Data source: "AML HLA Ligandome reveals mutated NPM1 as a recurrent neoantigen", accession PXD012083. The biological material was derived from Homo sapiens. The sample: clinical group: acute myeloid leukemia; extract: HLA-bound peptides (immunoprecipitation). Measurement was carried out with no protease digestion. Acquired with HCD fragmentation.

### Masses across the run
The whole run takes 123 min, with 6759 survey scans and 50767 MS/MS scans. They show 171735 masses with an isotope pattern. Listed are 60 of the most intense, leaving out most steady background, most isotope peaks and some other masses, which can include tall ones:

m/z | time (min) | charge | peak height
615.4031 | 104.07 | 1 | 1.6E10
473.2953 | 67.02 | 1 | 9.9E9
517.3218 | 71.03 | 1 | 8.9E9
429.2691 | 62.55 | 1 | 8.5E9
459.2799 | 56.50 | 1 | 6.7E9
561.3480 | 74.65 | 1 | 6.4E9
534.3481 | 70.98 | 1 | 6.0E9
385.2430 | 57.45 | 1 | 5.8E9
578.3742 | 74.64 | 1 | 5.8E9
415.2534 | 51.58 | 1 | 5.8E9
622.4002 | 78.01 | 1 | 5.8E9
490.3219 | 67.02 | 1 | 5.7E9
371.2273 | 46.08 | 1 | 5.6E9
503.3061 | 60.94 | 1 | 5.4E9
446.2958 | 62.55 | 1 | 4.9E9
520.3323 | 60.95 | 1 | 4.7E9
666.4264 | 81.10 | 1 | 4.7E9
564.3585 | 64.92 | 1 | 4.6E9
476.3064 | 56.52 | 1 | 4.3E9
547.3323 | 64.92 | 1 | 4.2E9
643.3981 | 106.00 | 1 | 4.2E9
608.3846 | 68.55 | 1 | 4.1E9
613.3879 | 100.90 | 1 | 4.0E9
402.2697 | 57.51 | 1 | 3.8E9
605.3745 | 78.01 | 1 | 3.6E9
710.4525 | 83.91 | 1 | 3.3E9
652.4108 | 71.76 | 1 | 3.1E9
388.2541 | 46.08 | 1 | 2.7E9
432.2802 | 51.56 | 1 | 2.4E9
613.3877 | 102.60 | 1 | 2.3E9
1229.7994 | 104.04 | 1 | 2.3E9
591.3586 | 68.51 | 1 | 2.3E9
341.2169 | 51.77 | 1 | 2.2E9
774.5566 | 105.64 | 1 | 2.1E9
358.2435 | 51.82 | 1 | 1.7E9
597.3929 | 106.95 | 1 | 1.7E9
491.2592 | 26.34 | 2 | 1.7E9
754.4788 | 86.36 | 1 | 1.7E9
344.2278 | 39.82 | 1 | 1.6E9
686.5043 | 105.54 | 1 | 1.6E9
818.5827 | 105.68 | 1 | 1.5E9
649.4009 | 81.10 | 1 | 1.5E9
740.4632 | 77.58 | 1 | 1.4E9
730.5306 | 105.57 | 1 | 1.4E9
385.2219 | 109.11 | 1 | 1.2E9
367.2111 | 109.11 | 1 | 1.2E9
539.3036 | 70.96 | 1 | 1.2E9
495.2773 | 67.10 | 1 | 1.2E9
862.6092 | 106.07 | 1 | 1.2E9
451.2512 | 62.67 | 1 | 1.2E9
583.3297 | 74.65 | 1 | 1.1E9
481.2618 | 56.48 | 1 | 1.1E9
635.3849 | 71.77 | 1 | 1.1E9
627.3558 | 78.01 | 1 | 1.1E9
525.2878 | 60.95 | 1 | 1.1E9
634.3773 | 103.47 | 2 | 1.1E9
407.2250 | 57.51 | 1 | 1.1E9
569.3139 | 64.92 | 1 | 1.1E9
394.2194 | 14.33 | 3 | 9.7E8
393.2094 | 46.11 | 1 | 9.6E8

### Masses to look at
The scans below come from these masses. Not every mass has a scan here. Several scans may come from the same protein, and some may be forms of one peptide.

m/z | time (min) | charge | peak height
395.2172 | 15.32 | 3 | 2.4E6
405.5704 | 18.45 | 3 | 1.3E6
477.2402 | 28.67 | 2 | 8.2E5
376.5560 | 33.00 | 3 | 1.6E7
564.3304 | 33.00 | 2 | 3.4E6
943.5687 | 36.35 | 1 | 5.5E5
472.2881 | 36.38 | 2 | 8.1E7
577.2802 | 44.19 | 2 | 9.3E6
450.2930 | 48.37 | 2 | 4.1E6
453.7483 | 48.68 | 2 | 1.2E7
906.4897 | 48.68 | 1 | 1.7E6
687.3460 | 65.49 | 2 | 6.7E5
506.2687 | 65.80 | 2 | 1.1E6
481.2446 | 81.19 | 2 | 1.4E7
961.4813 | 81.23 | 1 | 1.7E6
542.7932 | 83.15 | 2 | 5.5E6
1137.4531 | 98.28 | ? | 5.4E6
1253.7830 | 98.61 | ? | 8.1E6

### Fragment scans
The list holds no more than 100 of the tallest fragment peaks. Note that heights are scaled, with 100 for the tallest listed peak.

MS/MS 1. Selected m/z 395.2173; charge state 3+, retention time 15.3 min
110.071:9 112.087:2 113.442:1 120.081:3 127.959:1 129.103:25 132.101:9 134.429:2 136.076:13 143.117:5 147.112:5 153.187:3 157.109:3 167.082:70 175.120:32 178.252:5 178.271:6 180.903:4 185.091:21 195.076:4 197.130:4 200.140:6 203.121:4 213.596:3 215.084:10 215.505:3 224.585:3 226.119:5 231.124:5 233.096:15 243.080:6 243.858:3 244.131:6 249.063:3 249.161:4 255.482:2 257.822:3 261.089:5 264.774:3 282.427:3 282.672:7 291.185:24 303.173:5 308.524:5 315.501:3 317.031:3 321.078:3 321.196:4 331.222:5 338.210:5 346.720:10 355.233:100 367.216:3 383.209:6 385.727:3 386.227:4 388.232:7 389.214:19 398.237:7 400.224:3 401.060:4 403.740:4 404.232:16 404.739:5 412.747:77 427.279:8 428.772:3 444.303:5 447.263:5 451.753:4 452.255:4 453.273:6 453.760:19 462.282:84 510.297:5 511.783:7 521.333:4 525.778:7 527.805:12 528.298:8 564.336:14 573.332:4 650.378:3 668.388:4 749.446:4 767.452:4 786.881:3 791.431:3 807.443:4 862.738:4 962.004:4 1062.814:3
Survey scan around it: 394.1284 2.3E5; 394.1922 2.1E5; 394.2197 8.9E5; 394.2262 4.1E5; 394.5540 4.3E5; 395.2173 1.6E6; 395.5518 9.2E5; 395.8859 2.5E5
Peaks accounted for: y1 +R 175.120, y2 +R 331.222, y3 +I 444.303, y4++ +H 291.185, y5++ +K 355.233, y6++ +D 412.747, y7++ +V 462.282, y7+++ 308.524, y8++ +M 527.805, b2 +EM 261.089, y1-H2O 157.109, y3-NH3 427.279, y4-NH3 564.336, y4-NH3++ 282.672, y5-NH3++ 346.720, y6-H2O++ 403.740, y6-NH3++ 404.232, y7-H2O++ 453.273, b2-H2O 243.080, a2 233.096, prec-H2O+++ 389.214, internal DK 244.131, immonium H 110.071, immonium R-NH3 112.087
Call: EMVDKHIRR (99%)
From: Inhibitor of growth protein 4 (ING4, Q9UNL4) (or a close relative)

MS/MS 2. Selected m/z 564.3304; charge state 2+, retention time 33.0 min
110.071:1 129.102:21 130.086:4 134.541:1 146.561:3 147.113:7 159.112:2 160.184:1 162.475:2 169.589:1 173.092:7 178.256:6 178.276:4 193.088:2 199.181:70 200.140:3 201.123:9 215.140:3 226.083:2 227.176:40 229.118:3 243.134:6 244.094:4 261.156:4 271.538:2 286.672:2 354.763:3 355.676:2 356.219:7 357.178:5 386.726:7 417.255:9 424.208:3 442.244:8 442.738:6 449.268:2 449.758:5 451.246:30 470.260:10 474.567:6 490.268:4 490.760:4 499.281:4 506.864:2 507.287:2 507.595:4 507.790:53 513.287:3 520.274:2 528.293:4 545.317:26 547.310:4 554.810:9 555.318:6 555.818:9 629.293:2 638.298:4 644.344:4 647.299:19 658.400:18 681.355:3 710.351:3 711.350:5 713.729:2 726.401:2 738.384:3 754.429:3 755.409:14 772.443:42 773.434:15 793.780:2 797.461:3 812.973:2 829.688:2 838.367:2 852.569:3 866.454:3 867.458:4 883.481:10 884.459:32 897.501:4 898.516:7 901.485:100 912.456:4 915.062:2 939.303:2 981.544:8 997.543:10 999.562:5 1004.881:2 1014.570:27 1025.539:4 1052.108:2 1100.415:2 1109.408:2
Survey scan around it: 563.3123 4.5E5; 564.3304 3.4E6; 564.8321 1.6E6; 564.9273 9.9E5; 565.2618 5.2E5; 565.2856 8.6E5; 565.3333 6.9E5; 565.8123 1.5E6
Peaks accounted for: y1 +K 147.113, y2 +N 261.156, y3 +R 417.255, y4 +Q 545.317, y5 +I 658.400, y6 +N 772.443, y6++ 386.726, y7 +E 901.485, y7++ 451.246, y8 +L 1014.570, y8++ 507.790, b2 +IL 227.176, b3 +E 356.219, b4 +N 470.260, b8 981.544, y1-H2O 129.102, y1-NH3 130.086, y4-NH3 528.293, y6-NH3 755.409, y7-H2O 883.481, y7-NH3 884.459, y7-H2O++ 442.244, y8-NH3 997.543, a2 199.181, prec-NH3++ 555.818, internal LE-CO 215.140, internal EN-H2O 226.083, internal LE 243.134, internal EN 244.094, internal LEN 357.178
Call: ILENIQRNK (99%)
From: General transcription and DNA repair factor IIH helicase subunit XPD (ERCC2, P18074)

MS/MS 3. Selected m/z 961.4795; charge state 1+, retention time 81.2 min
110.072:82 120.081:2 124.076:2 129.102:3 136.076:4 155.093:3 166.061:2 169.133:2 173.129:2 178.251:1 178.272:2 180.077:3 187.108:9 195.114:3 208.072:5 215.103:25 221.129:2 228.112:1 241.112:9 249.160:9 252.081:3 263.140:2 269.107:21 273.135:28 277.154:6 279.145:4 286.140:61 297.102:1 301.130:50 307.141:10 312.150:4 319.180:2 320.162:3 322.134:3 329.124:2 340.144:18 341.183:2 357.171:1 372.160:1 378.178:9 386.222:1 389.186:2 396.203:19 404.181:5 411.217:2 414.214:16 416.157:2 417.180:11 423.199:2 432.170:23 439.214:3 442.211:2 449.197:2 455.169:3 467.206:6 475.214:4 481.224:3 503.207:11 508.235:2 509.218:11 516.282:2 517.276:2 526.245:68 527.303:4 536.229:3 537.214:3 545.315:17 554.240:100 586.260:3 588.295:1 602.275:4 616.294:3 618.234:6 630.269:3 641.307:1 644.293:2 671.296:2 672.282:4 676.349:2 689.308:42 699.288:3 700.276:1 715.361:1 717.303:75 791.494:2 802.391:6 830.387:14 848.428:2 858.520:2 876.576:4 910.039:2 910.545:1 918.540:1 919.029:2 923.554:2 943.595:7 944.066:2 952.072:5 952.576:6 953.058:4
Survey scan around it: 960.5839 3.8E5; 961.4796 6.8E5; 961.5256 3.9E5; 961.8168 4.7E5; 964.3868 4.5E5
Peaks accounted for: y5 676.349, b2 +DV 215.103, b3 +A 286.140, b4 +M 417.180, b5 +H 554.240, b6 +Y 717.303, b7 +I 830.387, b5-H2O 536.229, b6-H2O 699.288, a2 187.108, a4 389.186, a5 526.245, a6 689.308, a7 802.391, internal MH-CO 241.112, internal YI-CO 249.160, internal MH 269.107, internal HY-CO 273.135, internal YI 277.154, internal HY 301.130, internal AMH 340.144, internal HYI 414.214, internal MHY 432.170, internal VAMH 439.214, internal AMHY 503.207, immonium H 110.072, immonium Y 136.076
Call: DVAMHYIL (99%)
From: Exportin-5 (XPO5, Q9HAV4)

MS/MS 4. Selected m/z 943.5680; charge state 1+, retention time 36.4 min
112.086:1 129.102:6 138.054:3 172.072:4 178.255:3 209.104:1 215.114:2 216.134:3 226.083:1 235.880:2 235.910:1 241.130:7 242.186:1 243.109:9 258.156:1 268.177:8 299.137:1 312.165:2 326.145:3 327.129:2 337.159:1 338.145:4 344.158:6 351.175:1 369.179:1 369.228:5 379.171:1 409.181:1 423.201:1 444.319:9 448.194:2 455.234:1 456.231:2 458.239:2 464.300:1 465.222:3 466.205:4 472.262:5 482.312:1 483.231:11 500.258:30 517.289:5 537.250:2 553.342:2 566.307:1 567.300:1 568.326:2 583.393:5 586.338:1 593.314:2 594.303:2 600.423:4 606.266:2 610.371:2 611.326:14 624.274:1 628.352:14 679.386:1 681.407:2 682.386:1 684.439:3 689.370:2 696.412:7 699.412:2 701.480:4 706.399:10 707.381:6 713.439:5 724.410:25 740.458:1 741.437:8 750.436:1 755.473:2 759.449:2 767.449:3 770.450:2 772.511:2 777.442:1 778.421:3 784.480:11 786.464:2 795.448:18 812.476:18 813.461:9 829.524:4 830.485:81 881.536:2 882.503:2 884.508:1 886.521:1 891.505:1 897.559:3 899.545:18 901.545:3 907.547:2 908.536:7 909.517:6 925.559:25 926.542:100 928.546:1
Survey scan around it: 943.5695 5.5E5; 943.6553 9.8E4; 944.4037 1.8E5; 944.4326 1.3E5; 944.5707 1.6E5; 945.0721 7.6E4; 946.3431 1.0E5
Peaks accounted for: y4 444.319, y5 +R 600.423, y7 +AT 772.511, y8 +G 829.524, b2 +NG 172.072, b3 +A 243.109, b4 +T 344.158, b5 +R 500.258, b6 +K 628.352, b7 +L 741.437, b8 +A 812.476, y5-NH3 583.393, y6-NH3 684.439, y7-NH3 755.473, b4-H2O 326.145, b4-NH3 327.129, b5-NH3 483.231, b6-NH3 611.326, b7-NH3 724.410, b8-NH3 795.448, a3 215.114, a5 472.262, a7 713.439, a8 784.480, prec-H2O 925.559, prec-NH3 926.542, internal KL 242.186, internal TR 258.156, immonium R-NH3 112.086
Call: NGATRKLAL (99%)
From: DnaJ homolog subfamily A member 1 (DNAJA1, P31689)

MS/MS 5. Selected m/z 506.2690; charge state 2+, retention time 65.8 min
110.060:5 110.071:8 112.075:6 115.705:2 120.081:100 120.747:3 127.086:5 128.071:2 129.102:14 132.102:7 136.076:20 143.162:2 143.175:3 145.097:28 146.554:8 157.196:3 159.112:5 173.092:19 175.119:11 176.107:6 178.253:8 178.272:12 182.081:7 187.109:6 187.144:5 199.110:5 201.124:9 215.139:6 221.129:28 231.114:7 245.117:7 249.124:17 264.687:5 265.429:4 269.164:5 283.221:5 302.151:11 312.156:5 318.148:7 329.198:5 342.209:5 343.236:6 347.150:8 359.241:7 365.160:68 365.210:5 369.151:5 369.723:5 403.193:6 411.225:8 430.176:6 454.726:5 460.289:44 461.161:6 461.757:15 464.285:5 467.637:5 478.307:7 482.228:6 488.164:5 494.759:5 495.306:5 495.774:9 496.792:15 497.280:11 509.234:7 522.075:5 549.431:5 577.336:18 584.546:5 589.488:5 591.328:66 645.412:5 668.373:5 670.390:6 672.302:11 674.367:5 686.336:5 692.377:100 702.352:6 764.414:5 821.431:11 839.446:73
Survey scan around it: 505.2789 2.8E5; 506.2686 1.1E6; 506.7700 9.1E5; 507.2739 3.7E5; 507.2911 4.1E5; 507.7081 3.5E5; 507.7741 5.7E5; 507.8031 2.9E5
Peaks accounted for: y1 +R 175.119, y3 +LA 359.241, y4 +T 460.289, y5 +M 591.328, y6 +T 692.377, y7 +F 839.446, b2 +AT 173.092, y6-H2O 674.367, y7-H2O 821.431, y7-H2O++ 411.225, b3-H2O 302.151, a2 145.097, internal TL-CO 187.144, internal TL 215.139, internal TF-CO 221.129, internal TF-H2O 231.114, internal TF 249.124, immonium F 120.081
Call: ATFTMTLAR (99%)
From: General transcription and DNA repair factor IIH helicase subunit XPD (ERCC2, P18074)

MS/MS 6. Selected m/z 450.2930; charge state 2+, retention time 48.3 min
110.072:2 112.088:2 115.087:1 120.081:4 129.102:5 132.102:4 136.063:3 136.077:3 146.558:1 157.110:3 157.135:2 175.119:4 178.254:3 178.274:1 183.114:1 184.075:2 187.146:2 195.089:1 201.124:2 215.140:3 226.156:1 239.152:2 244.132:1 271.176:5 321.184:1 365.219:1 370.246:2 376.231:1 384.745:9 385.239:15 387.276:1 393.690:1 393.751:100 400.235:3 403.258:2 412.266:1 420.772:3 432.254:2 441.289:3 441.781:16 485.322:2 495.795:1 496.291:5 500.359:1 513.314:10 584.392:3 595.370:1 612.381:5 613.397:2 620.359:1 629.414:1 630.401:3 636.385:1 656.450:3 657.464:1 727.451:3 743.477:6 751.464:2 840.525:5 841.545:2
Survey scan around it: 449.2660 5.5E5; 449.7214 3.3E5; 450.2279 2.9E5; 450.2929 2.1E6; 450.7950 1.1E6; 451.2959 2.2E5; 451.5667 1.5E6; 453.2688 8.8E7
Peaks accounted for: y1 +L 132.102, y3 +VR 387.276, y4 +I 500.359, y6 +GV 656.450, y7 +S 743.477, b4 400.235, b5 +I 513.314, b6 +V 612.381, b7++ +R 384.745, y2-NH3 271.176, y3-NH3 370.246, b5-NH3 496.291, b7-NH3 751.464, b7-NH3++ 376.231, a5 485.322, a6 584.392, prec-H2O++ 441.289, prec-NH3++ 441.781, immonium R-NH3 112.088
Call: RSGVIVRL (95%)
From: Nuclear pore complex protein Nup205 (NUP205, Q92621)

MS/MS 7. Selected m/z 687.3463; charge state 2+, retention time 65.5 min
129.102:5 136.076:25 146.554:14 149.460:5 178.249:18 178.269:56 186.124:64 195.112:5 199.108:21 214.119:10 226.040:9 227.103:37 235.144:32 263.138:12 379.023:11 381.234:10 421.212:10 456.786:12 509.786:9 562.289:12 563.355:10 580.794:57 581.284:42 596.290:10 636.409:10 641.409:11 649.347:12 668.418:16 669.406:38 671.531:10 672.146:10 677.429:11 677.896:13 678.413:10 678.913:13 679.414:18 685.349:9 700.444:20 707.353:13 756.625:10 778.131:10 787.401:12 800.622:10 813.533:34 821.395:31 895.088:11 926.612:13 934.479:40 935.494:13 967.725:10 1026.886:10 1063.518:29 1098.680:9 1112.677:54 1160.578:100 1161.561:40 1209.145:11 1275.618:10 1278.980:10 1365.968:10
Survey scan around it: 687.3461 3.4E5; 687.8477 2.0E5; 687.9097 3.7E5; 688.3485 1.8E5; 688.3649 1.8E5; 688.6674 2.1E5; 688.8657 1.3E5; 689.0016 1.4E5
Peaks accounted for: y6 707.353, y7 +N 821.395, y8 +L 934.479, y9 +E 1063.518, y10 +P 1160.578, y10++ 580.794, b2 +NV 214.119, a2 186.124
Call: NVPELNSINMSR (90%)
From: Ran-binding protein 9 (RANBP9, Q96S59)

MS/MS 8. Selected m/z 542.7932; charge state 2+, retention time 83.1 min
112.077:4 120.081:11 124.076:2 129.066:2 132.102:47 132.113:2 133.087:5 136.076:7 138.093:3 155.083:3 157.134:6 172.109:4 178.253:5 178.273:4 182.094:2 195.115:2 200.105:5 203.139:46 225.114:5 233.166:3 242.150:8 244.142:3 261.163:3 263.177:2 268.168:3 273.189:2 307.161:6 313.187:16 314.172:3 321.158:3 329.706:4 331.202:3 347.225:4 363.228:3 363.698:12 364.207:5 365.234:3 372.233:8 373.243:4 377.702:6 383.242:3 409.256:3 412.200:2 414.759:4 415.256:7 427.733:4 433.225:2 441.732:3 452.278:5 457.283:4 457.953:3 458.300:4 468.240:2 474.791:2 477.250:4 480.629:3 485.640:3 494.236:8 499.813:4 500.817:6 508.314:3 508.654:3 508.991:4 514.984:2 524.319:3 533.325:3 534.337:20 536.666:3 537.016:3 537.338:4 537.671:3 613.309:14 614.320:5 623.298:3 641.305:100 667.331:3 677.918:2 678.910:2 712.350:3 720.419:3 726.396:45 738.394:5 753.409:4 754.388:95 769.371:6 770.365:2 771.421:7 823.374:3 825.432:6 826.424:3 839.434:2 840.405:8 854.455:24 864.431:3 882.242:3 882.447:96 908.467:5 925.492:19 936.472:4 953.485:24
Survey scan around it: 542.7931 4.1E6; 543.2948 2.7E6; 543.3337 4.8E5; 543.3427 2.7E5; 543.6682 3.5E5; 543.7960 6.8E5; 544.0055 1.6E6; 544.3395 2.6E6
Peaks accounted for: y1 +L 132.102, y2 +A 203.139, y3 +Q 331.202, b2 +SR 244.142, b4 +YS 494.236, b5 +F 641.305, b5++ 321.158, b6 +I 754.388, b6++ 377.702, b7 +Q 882.447, b7++ 441.732, b8 +A 953.485, b8++ 477.250, y3-H2O 313.187, y3-NH3 314.172, b5-H2O 623.298, b7-H2O 864.431, b8-NH3 936.472, b8-H2O++ 468.240, a5 613.309, a6 726.396, a7 854.455, a8 925.492, internal QA-CO 172.109, internal QA 200.105, internal FI-CO 233.166, internal IQ 242.150, internal FI 261.163, immonium F 120.081, immonium Y 136.076
Call: SRYSFIQAL (99%)
From: Nuclear pore complex protein Nup205 (NUP205, Q92621)

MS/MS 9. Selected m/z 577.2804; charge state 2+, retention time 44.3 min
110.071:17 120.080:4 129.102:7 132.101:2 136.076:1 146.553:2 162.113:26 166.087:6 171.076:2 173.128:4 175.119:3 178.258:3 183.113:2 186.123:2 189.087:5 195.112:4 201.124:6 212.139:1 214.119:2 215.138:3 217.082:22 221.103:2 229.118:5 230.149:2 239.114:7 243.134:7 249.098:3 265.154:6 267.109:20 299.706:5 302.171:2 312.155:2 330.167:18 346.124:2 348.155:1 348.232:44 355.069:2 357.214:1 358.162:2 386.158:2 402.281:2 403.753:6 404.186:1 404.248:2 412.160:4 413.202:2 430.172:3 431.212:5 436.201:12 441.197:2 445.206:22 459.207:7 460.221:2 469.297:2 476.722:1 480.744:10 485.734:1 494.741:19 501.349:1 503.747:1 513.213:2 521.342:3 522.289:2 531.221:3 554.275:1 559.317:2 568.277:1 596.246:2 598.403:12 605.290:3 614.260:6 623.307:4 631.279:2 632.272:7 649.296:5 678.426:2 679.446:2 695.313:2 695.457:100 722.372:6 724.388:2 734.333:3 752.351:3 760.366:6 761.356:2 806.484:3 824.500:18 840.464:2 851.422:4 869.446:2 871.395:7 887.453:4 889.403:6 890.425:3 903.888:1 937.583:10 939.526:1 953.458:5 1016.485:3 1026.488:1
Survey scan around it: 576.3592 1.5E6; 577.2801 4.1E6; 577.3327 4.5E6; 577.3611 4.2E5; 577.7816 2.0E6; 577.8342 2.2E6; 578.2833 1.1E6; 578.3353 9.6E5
Peaks accounted for: y1 +F 166.087, y2 +V 265.154, y4 +KE 522.289, y6 +TT 724.388, y7 +Y 887.453, y8 +E 1016.485, b2 +HE 267.109, b3 +Y 430.172, b4 +T 531.221, b5 +T 632.272, b6 +K 760.366, b7 +E 889.403, b7++ 445.206, b8++ +V 494.741, y7-H2O 869.446, b2-H2O 249.098, b3-H2O 412.160, b4-H2O 513.213, b5-H2O 614.260, b7-H2O 871.395, b7-H2O++ 436.201, b8-H2O++ 485.734, a2 239.114, prec-H2O++ 568.277, internal KEV 357.214, immonium H 110.071, immonium F 120.080, immonium Y 136.076
Call: HEYTTKEVF (99%)
From: DNA topoisomerase I, mitochondrial (TOP1MT, Q969P6)
Likely interfering peptide: TDLEPPVVKR, charge 2, m/z 577.33; its peaks: y1 175.119, b2 217.082, b3 330.167, y3 402.281, b4 459.207, y4 501.349, y5 598.403, y6 695.457, y7 824.500, y8 937.583

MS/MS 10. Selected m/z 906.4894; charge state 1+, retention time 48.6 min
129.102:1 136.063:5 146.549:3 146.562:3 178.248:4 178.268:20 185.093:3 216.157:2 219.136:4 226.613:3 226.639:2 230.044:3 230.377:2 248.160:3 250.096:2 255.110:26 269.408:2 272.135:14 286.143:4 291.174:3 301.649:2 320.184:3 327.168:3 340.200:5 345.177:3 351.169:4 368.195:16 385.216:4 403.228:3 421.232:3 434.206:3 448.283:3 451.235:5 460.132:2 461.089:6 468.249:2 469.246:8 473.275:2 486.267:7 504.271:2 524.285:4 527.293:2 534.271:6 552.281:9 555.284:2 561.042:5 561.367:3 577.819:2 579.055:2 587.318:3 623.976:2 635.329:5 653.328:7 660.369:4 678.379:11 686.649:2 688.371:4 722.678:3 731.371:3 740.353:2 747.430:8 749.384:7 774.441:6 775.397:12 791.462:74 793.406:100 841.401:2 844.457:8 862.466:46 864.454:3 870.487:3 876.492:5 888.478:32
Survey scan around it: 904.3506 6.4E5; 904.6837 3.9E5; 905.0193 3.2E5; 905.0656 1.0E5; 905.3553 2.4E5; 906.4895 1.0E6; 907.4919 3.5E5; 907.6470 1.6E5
Peaks accounted for: y2 +SL 219.136, y3 +T 320.184, y4 +T 421.232, y7 +RLT 791.462, b2 +DR 272.135, b3 +L 385.216, b4 +T 486.267, b5 +T 587.318, b6 +T 688.371, b7 +S 775.397, y5-H2O 504.271, y7-NH3 774.441, b4-H2O 468.249, b4-NH3 469.246, a6 660.369, prec-H2O 888.478
Call: DRLTTTSL (99%)
From: DNA topoisomerase I, mitochondrial (TOP1MT, Q969P6)

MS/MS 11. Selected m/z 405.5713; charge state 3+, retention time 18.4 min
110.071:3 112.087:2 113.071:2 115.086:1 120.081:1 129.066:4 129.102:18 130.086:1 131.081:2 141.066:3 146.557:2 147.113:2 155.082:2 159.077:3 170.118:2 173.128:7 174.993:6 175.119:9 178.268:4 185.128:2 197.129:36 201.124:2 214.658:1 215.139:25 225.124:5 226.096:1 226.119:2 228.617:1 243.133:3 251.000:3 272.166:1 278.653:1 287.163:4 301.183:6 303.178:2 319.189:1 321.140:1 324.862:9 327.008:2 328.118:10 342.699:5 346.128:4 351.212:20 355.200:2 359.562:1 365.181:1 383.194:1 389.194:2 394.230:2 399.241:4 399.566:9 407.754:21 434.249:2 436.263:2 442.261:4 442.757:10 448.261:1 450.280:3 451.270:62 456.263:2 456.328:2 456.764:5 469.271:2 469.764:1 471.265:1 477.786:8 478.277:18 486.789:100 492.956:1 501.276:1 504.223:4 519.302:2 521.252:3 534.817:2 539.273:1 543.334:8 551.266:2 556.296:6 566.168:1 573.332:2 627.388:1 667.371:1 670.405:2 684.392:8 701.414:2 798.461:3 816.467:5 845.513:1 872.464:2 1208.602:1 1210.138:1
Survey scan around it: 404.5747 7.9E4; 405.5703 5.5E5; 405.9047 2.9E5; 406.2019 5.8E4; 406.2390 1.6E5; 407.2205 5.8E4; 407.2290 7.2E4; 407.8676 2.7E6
Peaks accounted for: y1 +R 175.119, y2 +Q 303.178, y4++ +NR 287.163, y5 +K 701.414, y5++ 351.212, y6++ +I 407.754, y7++ +S 451.270, y7+++ 301.183, y8++ +A 486.789, y8+++ 324.862, y9++ +L 543.334, b2 +EL 243.133, b8++ 456.764, y4-NH3 556.296, y4-NH3++ 278.653, y5-NH3 684.392, y5-NH3++ 342.699, y6-NH3++ 399.241, y7-H2O++ 442.261, y7-NH3++ 442.757, y8-H2O++ 477.786, y8-NH3++ 478.277, y9-NH3++ 534.817, b2-H2O 225.124, b4-H2O 383.194, a2 215.139, prec-H2O+++ 399.566, internal AS-CO 131.081, internal AS-H2O 141.066, internal AS 159.077, internal SI-CO 173.128, internal LA 185.128, internal SI 201.124, immonium R-NH3 112.087
Call: ELASIKNRQR (99%)
From: Ran-binding protein 9 (RANBP9, Q96S59)

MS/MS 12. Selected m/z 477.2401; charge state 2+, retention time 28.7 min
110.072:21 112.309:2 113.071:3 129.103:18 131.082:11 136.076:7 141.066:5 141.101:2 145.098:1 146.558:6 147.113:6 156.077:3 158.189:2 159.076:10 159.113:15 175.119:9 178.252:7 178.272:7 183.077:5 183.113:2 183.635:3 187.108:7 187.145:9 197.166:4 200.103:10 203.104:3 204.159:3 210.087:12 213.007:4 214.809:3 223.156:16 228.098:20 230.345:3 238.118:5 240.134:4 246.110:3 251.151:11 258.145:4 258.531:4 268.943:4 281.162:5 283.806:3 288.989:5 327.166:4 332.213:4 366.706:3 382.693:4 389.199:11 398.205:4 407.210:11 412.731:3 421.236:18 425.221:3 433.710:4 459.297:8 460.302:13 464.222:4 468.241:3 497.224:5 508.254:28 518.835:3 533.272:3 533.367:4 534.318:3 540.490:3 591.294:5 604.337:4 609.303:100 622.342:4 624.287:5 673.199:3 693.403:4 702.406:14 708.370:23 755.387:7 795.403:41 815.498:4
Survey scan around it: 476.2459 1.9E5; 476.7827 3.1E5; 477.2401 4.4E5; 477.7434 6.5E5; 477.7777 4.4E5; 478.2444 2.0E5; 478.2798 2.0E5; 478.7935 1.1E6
Peaks accounted for: y1 +R 175.119, y3 +TM 407.210, y4 +T 508.254, y5 +T 609.303, y6 +V 708.370, y7 +S 795.403, y7++ 398.205, b2 +GT 159.076, b3 +S 246.110, y3-H2O 389.199, y5-H2O 591.294, b2-H2O 141.066, b3-H2O 228.098, b4-H2O 327.166, a2 131.082, internal SV-CO 159.113, internal SV 187.108, internal TT 203.104
Call: GTSVTTTMR (99%)
From: Autophagy-related protein 101 (ATG101, Q9BSB4)

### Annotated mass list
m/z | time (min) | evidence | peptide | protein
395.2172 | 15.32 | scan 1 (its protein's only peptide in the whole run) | EMVDKHIRR | ING4 (or a close relative) (rests on one peptide)
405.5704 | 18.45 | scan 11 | ELASIKNRQR | RANBP9
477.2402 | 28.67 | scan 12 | GTSVTTTMR | ATG101
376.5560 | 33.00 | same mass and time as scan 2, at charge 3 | ILENIQRNK | ERCC2
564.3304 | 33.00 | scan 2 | ILENIQRNK | ERCC2
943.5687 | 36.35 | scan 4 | NGATRKLAL | DNAJA1
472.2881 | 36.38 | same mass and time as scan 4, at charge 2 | NGATRKLAL | DNAJA1
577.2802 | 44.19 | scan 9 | HEYTTKEVF | TOP1MT
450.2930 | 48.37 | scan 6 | RSGVIVRL | NUP205
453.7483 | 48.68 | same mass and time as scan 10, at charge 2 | DRLTTTSL | TOP1MT
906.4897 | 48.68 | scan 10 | DRLTTTSL | TOP1MT
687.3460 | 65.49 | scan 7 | NVPELNSINMSR | RANBP9
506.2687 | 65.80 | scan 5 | ATFTMTLAR | ERCC2
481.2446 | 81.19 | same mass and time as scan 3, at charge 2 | DVAMHYIL | XPO5
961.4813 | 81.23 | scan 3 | DVAMHYIL | XPO5
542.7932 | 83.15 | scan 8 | SRYSFIQAL | NUP205
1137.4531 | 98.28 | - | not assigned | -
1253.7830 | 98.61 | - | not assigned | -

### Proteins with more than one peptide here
- Scans 2 and 5: 2 peptides of General transcription and DNA repair factor IIH helicase subunit XPD (ERCC2, P18074). These scans cover residues 479-487 and 557-565 of its 760 residues.
- Scans 6 and 8: 2 peptides of Nuclear pore complex protein Nup205 (NUP205, Q92621). These scans cover residues 1575-1582 and 1991-1999 of its 2012 residues.
- Scans 7 and 11: 2 peptides of Ran-binding protein 9 (RANBP9, Q96S59). These scans cover residues 400-409 and 538-549 of its 729 residues.
- Scans 9 and 10: 2 peptides of DNA topoisomerase I, mitochondrial (TOP1MT, Q969P6). These scans cover residues 102-110 and 402-409 of its 601 residues.